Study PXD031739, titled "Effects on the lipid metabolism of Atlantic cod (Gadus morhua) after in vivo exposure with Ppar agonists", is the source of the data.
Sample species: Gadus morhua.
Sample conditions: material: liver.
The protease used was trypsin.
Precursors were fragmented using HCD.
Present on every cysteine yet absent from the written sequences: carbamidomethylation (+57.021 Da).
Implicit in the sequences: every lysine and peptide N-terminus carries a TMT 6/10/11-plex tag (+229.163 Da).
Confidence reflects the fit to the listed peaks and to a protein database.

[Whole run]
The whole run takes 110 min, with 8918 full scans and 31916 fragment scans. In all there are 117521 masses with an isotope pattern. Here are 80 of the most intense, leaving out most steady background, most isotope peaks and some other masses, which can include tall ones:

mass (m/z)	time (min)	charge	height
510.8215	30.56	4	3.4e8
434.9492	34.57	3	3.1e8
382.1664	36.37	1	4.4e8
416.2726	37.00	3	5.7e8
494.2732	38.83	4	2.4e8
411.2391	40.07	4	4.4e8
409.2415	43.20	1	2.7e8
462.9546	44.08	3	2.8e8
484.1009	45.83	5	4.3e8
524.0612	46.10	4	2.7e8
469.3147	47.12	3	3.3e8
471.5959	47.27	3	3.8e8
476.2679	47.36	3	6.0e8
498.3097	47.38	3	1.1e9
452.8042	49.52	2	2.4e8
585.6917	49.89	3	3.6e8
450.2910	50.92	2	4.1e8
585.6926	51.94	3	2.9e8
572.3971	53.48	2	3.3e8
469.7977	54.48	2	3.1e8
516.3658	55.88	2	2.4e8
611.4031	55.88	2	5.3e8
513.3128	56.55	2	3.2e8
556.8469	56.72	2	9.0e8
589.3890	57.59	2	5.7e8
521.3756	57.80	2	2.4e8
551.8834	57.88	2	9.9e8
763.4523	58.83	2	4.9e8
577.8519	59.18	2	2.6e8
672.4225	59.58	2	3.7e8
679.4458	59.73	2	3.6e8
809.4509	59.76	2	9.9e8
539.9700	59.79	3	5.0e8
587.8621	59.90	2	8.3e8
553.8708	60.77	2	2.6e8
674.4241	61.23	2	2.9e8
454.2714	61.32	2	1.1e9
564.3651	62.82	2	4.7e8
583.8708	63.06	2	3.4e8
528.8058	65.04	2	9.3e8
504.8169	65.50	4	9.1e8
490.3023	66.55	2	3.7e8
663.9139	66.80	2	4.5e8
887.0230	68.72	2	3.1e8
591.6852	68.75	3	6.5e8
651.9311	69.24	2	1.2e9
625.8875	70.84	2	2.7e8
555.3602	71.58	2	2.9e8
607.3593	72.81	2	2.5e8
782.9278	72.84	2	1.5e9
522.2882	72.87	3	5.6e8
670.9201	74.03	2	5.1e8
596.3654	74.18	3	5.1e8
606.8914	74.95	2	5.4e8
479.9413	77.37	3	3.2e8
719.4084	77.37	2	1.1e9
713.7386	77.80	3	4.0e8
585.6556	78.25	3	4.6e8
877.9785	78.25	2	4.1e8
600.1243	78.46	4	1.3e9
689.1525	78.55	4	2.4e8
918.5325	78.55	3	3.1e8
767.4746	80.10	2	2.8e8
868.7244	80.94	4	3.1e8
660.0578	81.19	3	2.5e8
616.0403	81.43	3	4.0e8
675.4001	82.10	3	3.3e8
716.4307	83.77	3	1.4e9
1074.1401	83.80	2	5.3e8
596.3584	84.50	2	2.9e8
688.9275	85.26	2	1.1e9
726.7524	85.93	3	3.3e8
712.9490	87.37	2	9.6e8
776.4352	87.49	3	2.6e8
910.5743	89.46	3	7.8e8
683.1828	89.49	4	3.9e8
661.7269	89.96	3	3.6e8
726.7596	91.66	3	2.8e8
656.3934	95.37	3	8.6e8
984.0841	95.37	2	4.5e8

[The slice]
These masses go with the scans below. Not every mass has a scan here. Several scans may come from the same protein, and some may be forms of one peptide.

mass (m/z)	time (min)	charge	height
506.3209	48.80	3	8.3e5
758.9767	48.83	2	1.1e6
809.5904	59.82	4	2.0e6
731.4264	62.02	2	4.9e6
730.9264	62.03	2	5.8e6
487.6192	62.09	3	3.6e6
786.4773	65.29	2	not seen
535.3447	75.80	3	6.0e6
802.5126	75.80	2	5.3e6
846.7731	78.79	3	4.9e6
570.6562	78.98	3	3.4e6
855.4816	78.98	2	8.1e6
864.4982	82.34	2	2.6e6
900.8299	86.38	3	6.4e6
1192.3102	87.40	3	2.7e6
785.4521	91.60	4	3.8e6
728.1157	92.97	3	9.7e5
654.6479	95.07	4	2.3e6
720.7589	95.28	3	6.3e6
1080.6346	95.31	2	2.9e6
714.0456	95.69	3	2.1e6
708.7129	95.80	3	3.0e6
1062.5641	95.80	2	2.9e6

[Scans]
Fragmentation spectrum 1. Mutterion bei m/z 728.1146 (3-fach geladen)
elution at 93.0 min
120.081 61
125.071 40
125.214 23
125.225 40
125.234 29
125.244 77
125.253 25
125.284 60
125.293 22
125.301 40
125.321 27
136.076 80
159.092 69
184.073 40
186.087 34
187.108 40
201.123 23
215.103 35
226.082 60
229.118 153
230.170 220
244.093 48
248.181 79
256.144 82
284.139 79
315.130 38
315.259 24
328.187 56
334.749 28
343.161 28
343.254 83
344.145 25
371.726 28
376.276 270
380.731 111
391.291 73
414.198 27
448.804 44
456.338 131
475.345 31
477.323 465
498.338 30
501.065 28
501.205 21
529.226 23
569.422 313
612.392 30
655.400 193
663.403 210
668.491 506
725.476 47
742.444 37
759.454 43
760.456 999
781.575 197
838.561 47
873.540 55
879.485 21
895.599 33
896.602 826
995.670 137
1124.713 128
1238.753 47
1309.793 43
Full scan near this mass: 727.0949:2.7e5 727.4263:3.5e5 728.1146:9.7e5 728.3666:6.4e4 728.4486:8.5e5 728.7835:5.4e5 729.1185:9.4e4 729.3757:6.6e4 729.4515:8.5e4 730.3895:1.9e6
Putative IDs:
* LILVLDVENALPWTK	very strong, 99%
Marked peaks:
159.092: immonium W
186.087: NA internal
187.108: DV-CO internal
201.123: LD-CO internal
215.103: DV internal
226.082: EN-H2O internal
229.118: LD internal
230.170: cleaved tag
244.093: EN internal
256.144: PW-CO internal
284.139: PW internal
315.130: ENA internal
315.259: a1
328.187: VLD internal
343.161: VEN internal
343.254: b1
344.145: DVE internal
371.726: y4-H2O 2+
376.276: y1
380.731: y4 2+
414.198: VENA internal
456.338: b2
477.323: y2
569.422: b3
663.403: y3
668.491: b4
742.444: y4-H2O
760.456: y4
781.575: b5
873.540: y5
896.602: b6
995.670: b7
1124.713: b8
1238.753: b9
1309.793: b10

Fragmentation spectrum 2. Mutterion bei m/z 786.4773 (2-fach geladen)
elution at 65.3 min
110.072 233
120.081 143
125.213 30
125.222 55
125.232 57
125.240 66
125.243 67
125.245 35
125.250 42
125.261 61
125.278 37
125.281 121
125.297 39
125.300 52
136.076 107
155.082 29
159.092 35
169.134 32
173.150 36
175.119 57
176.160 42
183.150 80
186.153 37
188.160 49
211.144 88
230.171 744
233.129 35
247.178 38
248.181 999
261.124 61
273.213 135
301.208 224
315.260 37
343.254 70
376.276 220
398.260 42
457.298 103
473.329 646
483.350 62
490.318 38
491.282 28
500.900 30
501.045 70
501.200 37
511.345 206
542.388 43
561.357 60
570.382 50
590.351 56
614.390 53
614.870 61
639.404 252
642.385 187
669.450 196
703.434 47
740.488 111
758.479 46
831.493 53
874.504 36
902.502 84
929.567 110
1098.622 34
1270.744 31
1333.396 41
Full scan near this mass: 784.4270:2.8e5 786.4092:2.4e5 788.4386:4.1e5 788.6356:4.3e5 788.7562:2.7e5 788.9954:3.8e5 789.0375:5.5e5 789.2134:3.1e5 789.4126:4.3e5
Putative IDs:
* APLMPYPVPK with an M+1 precursor	very strong, 99%
Marked peaks:
136.076: immonium Y
230.171: cleaved tag
273.213: a1
301.208: b1
376.276: y1
398.260: b2
473.329: y2
483.350: a3
511.345: b3
614.390: a4
642.385: b4
669.450: y4
874.504: a6
902.502: b6
929.567: y6
1098.622: b8
1270.744: y9

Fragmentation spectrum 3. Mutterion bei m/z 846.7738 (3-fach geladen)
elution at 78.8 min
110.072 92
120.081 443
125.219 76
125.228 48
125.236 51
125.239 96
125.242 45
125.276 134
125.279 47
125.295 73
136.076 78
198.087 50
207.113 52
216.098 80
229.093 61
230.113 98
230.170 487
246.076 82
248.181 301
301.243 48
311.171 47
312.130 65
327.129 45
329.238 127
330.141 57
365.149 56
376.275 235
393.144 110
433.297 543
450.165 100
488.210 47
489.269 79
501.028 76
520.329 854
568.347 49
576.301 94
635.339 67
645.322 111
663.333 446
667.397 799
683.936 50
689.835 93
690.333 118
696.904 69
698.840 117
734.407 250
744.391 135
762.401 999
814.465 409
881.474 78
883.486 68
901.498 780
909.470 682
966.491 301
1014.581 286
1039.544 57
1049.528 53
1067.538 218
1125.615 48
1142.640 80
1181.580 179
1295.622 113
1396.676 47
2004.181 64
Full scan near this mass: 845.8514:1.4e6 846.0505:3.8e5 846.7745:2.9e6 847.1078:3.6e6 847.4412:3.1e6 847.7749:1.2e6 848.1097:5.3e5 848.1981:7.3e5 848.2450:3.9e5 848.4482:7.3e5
Putative IDs:
* VCSSVFGTNNTQLSFFSGK	very strong, 99%
Marked peaks:
120.081: immonium F
198.087: TN-H2O internal
216.098: TN internal
229.093: NN internal
230.113: TQ internal
230.170: cleaved tag
301.243: a1
312.130: TNN-H2O internal
329.238: b1
330.141: TNN internal
376.275: y1
433.297: y2
489.269: b2
520.329: y3
576.301: b3
635.339: a4
645.322: b4-H2O
663.333: b4
667.397: y4
734.407: a5
744.391: b5-H2O
762.401: b5
814.465: y5
881.474: a6
883.486: y6-H2O
901.498: y6
909.470: b6
966.491: b7
1014.581: y7
1039.544: a8
1049.528: b8-H2O
1067.538: b8
1125.615: y8-NH3
1142.640: y8
1181.580: b9
1295.622: b10
1396.676: b11

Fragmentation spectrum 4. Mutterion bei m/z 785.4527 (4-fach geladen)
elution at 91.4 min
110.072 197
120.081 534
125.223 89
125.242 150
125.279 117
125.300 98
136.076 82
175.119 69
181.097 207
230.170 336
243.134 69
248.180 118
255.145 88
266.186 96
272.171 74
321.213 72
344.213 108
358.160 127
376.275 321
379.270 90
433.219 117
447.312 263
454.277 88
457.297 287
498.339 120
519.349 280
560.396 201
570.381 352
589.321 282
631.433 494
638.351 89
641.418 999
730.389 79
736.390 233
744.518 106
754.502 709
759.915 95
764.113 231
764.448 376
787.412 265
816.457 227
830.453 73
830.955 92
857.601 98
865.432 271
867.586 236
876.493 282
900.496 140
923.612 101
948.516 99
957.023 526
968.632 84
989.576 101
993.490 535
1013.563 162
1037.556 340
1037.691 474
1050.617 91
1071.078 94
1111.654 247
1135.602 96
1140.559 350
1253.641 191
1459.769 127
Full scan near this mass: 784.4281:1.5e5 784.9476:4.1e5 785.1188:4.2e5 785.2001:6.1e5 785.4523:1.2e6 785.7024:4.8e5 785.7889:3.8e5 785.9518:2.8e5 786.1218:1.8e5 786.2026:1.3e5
Putative IDs:
* NILAILEDLPSLRPPIDHLCELLPR with an M+2 precursor	very strong, 99%
Marked peaks:
110.072: immonium H
175.119: y1
230.170: cleaved tag
243.134: LE internal
255.145: y2-NH3
272.171: y2
344.213: b1
358.160: LED internal
454.277: PSLR internal
457.297: b2
498.339: y4
570.381: b3
638.351: y16 3+
641.418: b4
730.389: y12 2+
754.502: b5
787.412: y6
867.586: b6
900.496: y7
948.516: y16-NH3 2+
957.023: y16 2+
1013.563: y17 2+
1037.556: y8
1050.617: b17 2+
1071.078: y18 2+
1111.654: b8
1135.602: y19 2+
1459.769: y12

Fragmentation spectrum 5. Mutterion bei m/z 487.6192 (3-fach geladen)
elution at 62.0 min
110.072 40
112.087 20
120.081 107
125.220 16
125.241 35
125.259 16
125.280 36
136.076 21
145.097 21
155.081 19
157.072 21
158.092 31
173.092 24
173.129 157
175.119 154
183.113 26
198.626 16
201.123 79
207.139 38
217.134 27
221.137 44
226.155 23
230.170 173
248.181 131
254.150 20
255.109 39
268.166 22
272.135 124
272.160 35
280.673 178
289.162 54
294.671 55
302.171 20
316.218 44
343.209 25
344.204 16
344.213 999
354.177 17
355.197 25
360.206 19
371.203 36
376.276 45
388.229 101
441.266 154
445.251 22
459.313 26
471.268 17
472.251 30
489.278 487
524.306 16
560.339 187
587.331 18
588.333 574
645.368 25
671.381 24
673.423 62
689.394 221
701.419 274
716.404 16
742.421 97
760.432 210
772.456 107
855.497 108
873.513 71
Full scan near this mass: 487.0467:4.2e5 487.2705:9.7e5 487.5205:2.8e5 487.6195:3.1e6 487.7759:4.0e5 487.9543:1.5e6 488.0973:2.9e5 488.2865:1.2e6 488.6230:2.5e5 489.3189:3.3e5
Putative IDs:
* NPFLATVTVNR	very strong, 99%
Marked peaks:
112.087: immonium R-NH3
120.081: immonium F
145.097: AT-CO internal
155.081: AT-H2O internal
158.092: y1-NH3
173.092: AT internal
173.129: TV-CO internal
175.119: y1
183.113: TV-H2O internal
201.123: TV internal
230.170: cleaved tag
254.150: ATV-H2O internal
272.135: y2-NH3
272.160: ATV internal
289.162: y2
302.171: TVT internal
316.218: a1
344.213: b1
371.203: y3-NH3
388.229: y3
441.266: b2
471.268: y4-H2O
472.251: y4-NH3
489.278: y4
560.339: a3
588.333: b3
671.381: y6-H2O
673.423: a4
689.394: y6
701.419: b4
742.421: y7-H2O
760.432: y7
772.456: b5
855.497: b6-H2O

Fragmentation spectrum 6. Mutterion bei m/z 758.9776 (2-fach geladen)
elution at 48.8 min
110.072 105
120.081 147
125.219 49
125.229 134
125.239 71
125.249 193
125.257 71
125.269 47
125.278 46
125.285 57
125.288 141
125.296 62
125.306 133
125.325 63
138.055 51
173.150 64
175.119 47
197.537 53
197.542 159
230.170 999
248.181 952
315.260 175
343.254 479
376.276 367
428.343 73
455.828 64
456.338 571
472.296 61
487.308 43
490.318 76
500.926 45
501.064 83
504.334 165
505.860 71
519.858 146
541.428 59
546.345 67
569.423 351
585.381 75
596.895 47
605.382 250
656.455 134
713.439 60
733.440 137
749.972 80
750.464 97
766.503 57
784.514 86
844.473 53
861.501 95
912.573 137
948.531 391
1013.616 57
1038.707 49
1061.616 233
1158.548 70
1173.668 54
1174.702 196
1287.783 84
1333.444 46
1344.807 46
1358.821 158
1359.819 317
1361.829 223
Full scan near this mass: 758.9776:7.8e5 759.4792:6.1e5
Putative IDs:
* LLISQQTQK	very strong, 99%
Marked peaks:
230.170: cleaved tag
315.260: a1
343.254: b1
376.276: y1
428.343: a2
456.338: b2
487.308: y2-NH3
504.334: y2
541.428: a3
569.423: b3
605.382: y3
656.455: b4
733.440: y4
749.972: prec-H2O 2+
750.464: prec-NH3 2+
766.503: b5-H2O
784.514: b5
844.473: y5-NH3
861.501: y5
912.573: b6
948.531: y6
1013.616: b7
1061.616: y7
1174.702: y8

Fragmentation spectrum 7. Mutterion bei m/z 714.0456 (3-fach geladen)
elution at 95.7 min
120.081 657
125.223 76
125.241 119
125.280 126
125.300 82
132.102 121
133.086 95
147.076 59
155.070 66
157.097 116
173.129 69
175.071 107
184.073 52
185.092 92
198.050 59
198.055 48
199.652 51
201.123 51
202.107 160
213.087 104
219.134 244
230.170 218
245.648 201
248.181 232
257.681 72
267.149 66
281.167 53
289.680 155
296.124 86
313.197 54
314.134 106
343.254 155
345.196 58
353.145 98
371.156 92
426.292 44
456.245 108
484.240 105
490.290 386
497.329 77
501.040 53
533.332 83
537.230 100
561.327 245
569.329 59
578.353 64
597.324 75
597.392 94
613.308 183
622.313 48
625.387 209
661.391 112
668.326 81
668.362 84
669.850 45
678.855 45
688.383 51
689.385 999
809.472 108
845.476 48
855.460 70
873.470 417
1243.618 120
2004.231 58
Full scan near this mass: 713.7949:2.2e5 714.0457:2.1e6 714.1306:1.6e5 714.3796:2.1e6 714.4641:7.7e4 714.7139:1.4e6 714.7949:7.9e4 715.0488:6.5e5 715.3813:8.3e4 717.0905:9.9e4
Putative IDs:
* LM[Oxidation]AQPSPDTGLLAFFSSL	strong, 90%
Marked peaks:
120.081: immonium F
132.102: y1
147.076: SS-CO internal
157.097: PS-CO internal
175.071: SS internal
185.092: PS internal
201.123: y2-H2O
213.087: PD internal
219.134: y2
230.170: cleaved tag
296.124: PDT-H2O internal
314.134: PDT internal
343.254: b1
371.156: PDTG internal
426.292: b2-CH4SO
484.240: PDTGL internal
490.290: b2
497.329: b3-CH4SO
533.332: a3
561.327: b3
597.324: PDTGLL internal
625.387: b4-CH4SO
661.391: a4
689.385: b4
809.472: b6-CH4SO
845.476: a6
855.460: b6-H2O
873.470: b6
1243.618: b10

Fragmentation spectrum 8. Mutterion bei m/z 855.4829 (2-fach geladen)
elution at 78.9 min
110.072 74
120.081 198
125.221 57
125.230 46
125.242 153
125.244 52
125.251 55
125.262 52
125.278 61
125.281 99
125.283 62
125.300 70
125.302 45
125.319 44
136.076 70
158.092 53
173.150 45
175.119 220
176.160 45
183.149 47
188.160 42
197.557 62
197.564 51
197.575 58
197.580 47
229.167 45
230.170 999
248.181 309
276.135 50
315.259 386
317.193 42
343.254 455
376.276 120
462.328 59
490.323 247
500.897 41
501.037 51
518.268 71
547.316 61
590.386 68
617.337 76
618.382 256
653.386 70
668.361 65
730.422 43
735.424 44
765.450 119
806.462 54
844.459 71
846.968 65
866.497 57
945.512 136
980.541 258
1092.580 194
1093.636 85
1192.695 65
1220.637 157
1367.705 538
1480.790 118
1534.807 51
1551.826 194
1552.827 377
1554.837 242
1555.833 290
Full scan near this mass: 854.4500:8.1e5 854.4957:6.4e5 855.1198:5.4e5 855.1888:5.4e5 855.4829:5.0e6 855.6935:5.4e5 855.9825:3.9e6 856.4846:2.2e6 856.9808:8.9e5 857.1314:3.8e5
Putative IDs:
* IFQFTNIVSNAAR	very strong, 99%
Marked peaks:
120.081: immonium F
158.092: y1-NH3
175.119: y1
230.170: cleaved tag
276.135: FQ internal
315.259: a1
317.193: y3
343.254: b1
462.328: a2
490.323: b2
518.268: y5
590.386: a3
617.337: y6
618.382: b3
730.422: y7
765.450: b4
844.459: y8
846.968: prec-NH3 2+
866.497: b5
945.512: y9
980.541: b6
1092.580: y10
1192.695: b8
1220.637: y11
1367.705: y12

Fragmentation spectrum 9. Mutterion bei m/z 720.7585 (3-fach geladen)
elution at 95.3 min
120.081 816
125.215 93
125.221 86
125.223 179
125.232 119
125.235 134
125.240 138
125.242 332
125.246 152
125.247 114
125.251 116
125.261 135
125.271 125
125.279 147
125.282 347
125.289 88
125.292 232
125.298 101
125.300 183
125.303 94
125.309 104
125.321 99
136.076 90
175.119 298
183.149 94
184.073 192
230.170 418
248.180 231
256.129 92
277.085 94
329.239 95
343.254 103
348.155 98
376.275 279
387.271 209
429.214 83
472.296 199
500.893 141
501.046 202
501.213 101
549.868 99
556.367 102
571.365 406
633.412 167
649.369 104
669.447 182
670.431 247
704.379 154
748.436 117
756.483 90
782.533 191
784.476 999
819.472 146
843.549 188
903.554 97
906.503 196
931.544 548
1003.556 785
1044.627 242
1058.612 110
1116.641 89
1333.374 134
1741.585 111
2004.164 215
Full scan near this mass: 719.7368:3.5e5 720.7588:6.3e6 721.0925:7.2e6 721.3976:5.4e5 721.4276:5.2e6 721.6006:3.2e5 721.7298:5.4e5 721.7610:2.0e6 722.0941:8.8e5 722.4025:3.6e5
Putative IDs:
* IEVVNFLIPSAVFDIVR	very strong, 99%
Marked peaks:
120.081: immonium F
175.119: y1
230.170: cleaved tag
256.129: PSA internal
343.254: b1
387.271: y3
472.296: b2
571.365: b3
649.369: y5
670.431: b4
748.436: y6
756.483: a5
784.476: b5
819.472: y7
903.554: a6
906.503: y8
931.544: b6
1003.556: y9
1044.627: b7
1116.641: y10

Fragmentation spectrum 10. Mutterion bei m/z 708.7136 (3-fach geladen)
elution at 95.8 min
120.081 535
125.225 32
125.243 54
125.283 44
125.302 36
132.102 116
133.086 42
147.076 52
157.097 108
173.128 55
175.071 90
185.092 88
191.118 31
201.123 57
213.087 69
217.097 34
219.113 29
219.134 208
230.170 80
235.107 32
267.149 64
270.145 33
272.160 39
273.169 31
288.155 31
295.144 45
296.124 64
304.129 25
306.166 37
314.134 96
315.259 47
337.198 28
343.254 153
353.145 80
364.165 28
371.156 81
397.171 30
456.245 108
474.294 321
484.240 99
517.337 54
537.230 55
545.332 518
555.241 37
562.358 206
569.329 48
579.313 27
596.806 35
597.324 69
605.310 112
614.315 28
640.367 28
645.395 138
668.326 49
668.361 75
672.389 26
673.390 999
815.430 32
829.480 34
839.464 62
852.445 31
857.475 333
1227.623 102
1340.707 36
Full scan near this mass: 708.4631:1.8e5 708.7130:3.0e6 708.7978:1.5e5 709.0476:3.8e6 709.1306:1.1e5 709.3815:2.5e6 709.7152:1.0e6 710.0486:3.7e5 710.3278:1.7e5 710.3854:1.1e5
Compared with scan 7, the neutral mass is about 16.00 Da lighter. The peaks in common include that scan's b1, y1 and y2. Moved by the same mass: scan 7's b2 to 474.294, b3 to 545.332, b4 to 673.390, b6 to 857.475, b10 to 1227.623.
Putative IDs:
* LMAQPSPDTGLLAFFSSL	very strong, 99%
Marked peaks:
120.081: immonium F
132.102: y1
147.076: SS-CO internal
157.097: PS-CO internal
175.071: SS internal
185.092: PS internal
191.118: AF-CO internal
201.123: y2-H2O
213.087: PD internal
217.097: FS-H2O internal
219.113: AF internal
219.134: y2
230.170: cleaved tag
235.107: FS internal
267.149: FF-CO internal
272.160: TGL internal
288.155: y3-H2O
295.144: FF internal
296.124: PDT-H2O internal
306.166: y3
314.134: PDT internal
315.259: a1
343.254: b1
371.156: PDTG internal
397.171: PSPD internal
474.294: b2
484.240: PDTGL internal
517.337: a3
545.332: b3
555.241: PSPDTG internal
597.324: PDTGLL internal
645.395: a4
673.390: b4
829.480: a6
839.464: b6-H2O
857.475: b6
1227.623: b10
1340.707: b11

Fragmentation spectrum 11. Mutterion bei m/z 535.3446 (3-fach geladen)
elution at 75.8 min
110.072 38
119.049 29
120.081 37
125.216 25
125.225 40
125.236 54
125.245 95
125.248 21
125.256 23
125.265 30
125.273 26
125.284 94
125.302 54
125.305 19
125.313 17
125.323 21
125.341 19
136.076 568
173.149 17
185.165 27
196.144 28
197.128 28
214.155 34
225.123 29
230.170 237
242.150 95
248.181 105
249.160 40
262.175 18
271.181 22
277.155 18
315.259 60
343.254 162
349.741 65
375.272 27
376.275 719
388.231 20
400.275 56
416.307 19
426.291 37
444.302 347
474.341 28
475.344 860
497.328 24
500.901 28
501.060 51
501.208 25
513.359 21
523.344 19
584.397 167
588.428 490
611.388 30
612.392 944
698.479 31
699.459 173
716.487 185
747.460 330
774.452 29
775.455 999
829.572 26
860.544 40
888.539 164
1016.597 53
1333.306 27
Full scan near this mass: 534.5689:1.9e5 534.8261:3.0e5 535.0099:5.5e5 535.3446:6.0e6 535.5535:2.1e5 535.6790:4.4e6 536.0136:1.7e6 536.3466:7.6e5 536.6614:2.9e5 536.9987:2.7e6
Putative IDs:
* LTPAYLQLVK	very strong, 99%
Marked peaks:
136.076: immonium Y
214.155: LQ-CO internal
230.170: cleaved tag
242.150: LQ internal
249.160: YL-CO internal
277.155: YL internal
315.259: a1
343.254: b1
376.275: y1
416.307: a2
426.291: b2-H2O
444.302: b2
475.344: y2
513.359: a3
523.344: b3-H2O
584.397: a4
588.428: y3
612.392: b4
698.479: y4-H2O
699.459: y4-NH3
716.487: y4
747.460: a5
775.455: b5
829.572: y5
860.544: a6
888.539: b6
1016.597: b7

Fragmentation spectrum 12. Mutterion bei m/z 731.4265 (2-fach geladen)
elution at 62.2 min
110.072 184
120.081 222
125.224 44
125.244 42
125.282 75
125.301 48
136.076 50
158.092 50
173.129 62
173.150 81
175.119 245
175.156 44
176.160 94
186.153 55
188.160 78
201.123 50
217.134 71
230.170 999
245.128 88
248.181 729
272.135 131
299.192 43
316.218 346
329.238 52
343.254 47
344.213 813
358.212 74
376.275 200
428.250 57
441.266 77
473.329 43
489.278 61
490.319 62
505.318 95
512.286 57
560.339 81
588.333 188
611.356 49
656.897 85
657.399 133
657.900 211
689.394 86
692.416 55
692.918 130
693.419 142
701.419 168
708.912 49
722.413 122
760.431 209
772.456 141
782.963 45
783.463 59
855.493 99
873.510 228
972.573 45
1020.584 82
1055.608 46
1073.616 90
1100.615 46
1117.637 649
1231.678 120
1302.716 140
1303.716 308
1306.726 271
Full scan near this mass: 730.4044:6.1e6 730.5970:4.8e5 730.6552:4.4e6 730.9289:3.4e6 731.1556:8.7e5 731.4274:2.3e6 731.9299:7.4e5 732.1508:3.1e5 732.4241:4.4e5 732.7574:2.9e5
Putative IDs:
* NPFLATVTVNR with an M+1 precursor	very strong, 99%
Marked peaks:
120.081: immonium F
158.092: y1-NH3
173.129: TV-CO internal
175.119: y1
201.123: TV internal
217.134: PF-CO internal
230.170: cleaved tag
245.128: PF internal
272.135: y2-NH3
316.218: a1
344.213: b1
358.212: PFL internal
441.266: b2
489.278: y4
560.339: a3
588.333: b3
689.394: y6
701.419: b4
722.413: prec-NH3 2+
760.431: y7
772.456: b5
855.493: b6-H2O
873.510: b6
972.573: b7
1020.584: y9
1055.608: b8-H2O
1073.616: b8
1100.615: y10-NH3
1117.637: y10

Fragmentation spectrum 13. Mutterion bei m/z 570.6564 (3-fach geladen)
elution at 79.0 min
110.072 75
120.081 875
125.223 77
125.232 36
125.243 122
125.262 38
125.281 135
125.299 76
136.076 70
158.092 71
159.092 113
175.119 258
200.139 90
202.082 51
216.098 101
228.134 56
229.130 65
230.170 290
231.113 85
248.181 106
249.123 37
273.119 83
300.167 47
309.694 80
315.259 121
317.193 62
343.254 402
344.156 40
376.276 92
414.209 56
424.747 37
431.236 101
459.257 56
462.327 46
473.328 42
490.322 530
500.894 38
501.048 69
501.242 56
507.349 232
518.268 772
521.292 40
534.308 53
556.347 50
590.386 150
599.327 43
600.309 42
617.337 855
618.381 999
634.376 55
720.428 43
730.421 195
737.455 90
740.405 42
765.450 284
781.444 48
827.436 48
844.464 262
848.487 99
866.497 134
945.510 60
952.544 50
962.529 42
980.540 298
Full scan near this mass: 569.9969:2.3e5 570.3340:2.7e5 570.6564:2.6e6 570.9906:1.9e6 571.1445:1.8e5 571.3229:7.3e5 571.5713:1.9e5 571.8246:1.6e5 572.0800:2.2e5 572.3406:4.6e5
Same neutral mass as scan 8, at another charge and at about the same time. Shared peaks include that scan's b6, y1, y3, y5, y6, y7, y8 and y9.
Putative IDs:
* IFQFTNIVSNAAR	very strong, 99%
Marked peaks:
120.081: immonium F
158.092: y1-NH3
175.119: y1
200.139: NI-CO internal
202.082: SN internal
216.098: TN internal
228.134: NI internal
229.130: y2-NH3
230.170: cleaved tag
231.113: FT-H2O internal
249.123: FT internal
273.119: SNA internal
300.167: y3-NH3
315.259: a1
317.193: y3
343.254: b1
344.156: SNAA internal
414.209: y4-NH3
431.236: y4
462.327: a2
490.322: b2
501.242: y5-NH3
518.268: y5
590.386: a3
599.327: y6-H2O
600.309: y6-NH3
617.337: y6
618.381: b3
730.421: y7
737.455: a4
765.450: b4
827.436: y8-NH3
844.464: y8
848.487: b5-H2O
866.497: b5
945.510: y9
952.544: a6
962.529: b6-H2O
980.540: b6

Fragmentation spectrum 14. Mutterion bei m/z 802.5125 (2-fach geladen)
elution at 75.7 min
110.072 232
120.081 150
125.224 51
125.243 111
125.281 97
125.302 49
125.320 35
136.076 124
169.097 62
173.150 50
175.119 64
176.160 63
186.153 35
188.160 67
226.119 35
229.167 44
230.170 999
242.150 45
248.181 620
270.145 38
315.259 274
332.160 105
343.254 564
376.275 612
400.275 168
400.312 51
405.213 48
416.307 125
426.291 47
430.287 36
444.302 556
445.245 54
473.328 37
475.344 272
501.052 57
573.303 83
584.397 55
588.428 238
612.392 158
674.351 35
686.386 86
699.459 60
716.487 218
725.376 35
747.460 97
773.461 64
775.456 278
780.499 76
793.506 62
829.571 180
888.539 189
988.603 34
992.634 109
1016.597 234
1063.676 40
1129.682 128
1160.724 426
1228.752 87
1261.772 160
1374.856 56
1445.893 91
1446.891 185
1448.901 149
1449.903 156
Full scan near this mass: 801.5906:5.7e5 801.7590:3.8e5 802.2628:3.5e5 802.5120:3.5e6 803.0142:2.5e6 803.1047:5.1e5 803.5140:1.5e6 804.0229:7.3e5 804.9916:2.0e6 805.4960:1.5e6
The same neutral mass as scan 11, in a different charge state and at about the same time. Shared peaks include scan 11's b5, b6, b7, y1, y2, y3, y4 and y5.
Putative IDs:
* LTPAYLQLVK	very strong, 99%
Marked peaks:
136.076: immonium Y
169.097: PA internal
230.170: cleaved tag
242.150: LQ internal
270.145: TPA internal
315.259: a1
332.160: PAY internal
343.254: b1
376.275: y1
405.213: YLQ internal
416.307: a2
426.291: b2-H2O
444.302: b2
445.245: PAYL internal
475.344: y2
573.303: PAYLQ internal
584.397: a4
588.428: y3
612.392: b4
686.386: PAYLQL internal
699.459: y4-NH3
716.487: y4
747.460: a5
775.456: b5
793.506: prec-H2O 2+
829.571: y5
888.539: b6
988.603: a7
992.634: y6
1016.597: b7
1063.676: y7
1129.682: b8
1160.724: y8
1228.752: b9
1261.772: y9

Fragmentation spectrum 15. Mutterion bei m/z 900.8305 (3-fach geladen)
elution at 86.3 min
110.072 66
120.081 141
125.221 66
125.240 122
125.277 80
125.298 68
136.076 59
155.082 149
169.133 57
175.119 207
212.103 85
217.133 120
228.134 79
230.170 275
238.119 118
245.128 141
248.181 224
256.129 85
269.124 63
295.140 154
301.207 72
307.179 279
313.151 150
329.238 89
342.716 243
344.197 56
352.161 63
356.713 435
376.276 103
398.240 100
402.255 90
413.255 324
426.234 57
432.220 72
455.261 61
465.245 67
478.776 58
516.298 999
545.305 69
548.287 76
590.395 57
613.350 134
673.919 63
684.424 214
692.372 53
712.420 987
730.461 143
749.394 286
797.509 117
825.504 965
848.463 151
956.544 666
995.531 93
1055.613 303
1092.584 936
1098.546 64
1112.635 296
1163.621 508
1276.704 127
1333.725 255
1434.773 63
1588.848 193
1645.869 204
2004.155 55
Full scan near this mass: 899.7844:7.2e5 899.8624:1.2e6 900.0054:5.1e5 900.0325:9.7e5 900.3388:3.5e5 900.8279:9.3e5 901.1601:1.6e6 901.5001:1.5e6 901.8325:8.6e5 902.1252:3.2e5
Putative IDs:
* ATNPVIMVGPGTGIAPFVGFIQER	very strong, 99%
Marked peaks:
120.081: immonium F
155.082: GP internal
175.119: y1
212.103: NP internal
217.133: PF-CO internal
230.170: cleaved tag
238.119: PGT-H2O internal
245.128: PF internal
256.129: PGT internal
295.140: TNP-H2O internal
301.207: b1
313.151: TNP internal
344.197: PFV internal
402.255: b2
426.234: PGTGI internal
432.220: y3
516.298: b3
545.305: y4
548.287: PFVGF internal
613.350: b4
684.424: a5
692.372: y5
712.420: b5
749.394: y6
797.509: a6
825.504: b6
848.463: y7
956.544: b7
995.531: y8
1055.613: b8
1092.584: y9
1112.635: b9
1163.621: y10
1276.704: y11
1333.725: y12
1434.773: y13
1588.848: y15
1645.869: y16

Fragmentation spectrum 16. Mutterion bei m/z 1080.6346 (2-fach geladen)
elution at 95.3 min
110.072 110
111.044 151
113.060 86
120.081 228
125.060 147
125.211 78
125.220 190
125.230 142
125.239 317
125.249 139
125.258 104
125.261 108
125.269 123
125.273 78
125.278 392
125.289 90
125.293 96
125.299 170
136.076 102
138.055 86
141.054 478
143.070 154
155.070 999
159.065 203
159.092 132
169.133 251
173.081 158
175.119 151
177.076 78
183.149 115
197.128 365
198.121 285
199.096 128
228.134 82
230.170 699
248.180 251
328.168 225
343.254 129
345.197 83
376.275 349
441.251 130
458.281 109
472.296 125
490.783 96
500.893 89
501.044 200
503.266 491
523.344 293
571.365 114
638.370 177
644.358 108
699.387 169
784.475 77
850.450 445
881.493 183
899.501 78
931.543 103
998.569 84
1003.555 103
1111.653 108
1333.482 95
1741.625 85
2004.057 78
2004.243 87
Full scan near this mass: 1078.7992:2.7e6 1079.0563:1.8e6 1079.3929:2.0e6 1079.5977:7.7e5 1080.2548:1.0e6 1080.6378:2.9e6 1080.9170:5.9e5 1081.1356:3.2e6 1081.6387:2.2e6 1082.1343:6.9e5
Same neutral mass as scan 9, in a different charge state and at about the same time. Recurring here: scan 9's b1, b2, b3, b5, b6, y1 and y9.
Putative IDs:
* IEVVNFLIPSAVFDIVR	strong, 90%
Marked peaks:
120.081: immonium F
175.119: y1
230.170: cleaved tag
343.254: b1
472.296: b2
571.365: b3
784.475: b5
931.543: b6
1003.555: y9

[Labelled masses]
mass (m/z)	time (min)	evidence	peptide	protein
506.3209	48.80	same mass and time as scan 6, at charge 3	LLISQQTQK	Band 7 domain-containing protein (A0A8C5BX37)
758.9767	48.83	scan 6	LLISQQTQK	Band 7 domain-containing protein (A0A8C5BX37)
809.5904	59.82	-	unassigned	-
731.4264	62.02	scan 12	NPFLATVTVNR with an M+1 precursor	NADPH--cytochrome P450 reductase (A0A8C5AUX4)
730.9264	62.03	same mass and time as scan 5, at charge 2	NPFLATVTVNR	NADPH--cytochrome P450 reductase (A0A8C5AUX4)
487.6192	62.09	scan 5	NPFLATVTVNR	NADPH--cytochrome P450 reductase (A0A8C5AUX4)
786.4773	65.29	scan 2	APLMPYPVPK with an M+1 precursor	isoleucine--tRNA ligase (A0A8C5CK04)
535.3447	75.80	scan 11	LTPAYLQLVK	Band 7 domain-containing protein (A0A8C5BX37)
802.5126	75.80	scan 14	LTPAYLQLVK	Band 7 domain-containing protein (A0A8C5BX37)
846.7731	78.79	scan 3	VCSSVFGTNNTQLSFFSGK	isoleucine--tRNA ligase (A0A8C5CK04)
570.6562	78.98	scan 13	IFQFTNIVSNAAR	isoc2
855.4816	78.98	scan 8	IFQFTNIVSNAAR	isoc2
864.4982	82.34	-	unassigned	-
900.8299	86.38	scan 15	ATNPVIMVGPGTGIAPFVGFIQER	NADPH--cytochrome P450 reductase (A0A8C5AUX4)
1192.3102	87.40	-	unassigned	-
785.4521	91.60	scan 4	NILAILEDLPSLRPPIDHLCELLPR with an M+2 precursor	NADPH--cytochrome P450 reductase (A0A8C5AUX4)
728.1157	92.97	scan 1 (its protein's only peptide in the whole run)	LILVLDVENALPWTK	TMEM168 (rests on one peptide)
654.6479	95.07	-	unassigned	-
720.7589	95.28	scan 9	IEVVNFLIPSAVFDIVR	Band 7 domain-containing protein (A0A8C5BX37)
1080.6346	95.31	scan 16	IEVVNFLIPSAVFDIVR	Band 7 domain-containing protein (A0A8C5BX37)
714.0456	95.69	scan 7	LM[Oxidation]AQPSPDTGLLAFFSSL	isoc2
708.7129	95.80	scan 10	LMAQPSPDTGLLAFFSSL	isoc2
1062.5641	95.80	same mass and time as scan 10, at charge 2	LMAQPSPDTGLLAFFSSL	isoc2

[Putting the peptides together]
- Scans 2 and 3: 2 peptides of isoleucine--tRNA ligase (A0A8C5CK04). These scans cover residues 1069-1078 and 1152-1170 of its 1298 residues.
- Scans 4, 5, 12 and 15: 3 peptides of NADPH--cytochrome P450 reductase (LOC115560955, A0A8C5AUX4). These scans cover residues 295-305, 441-465 and 538-561 of its 692 residues.
- Scans 6, 9, 11, 14 and 16: 3 peptides of Band 7 domain-containing protein (A0A8C5BX37). These scans cover residues 114-130, 218-226 and 301-310 of its 357 residues.
- Scans 7, 8, 10 and 13: 2 peptides of Isochorismatase domain containing 2 (isoc2, A0A8C4Z4B7). These scans cover residues 27-39 and 180-197 of its 197 residues.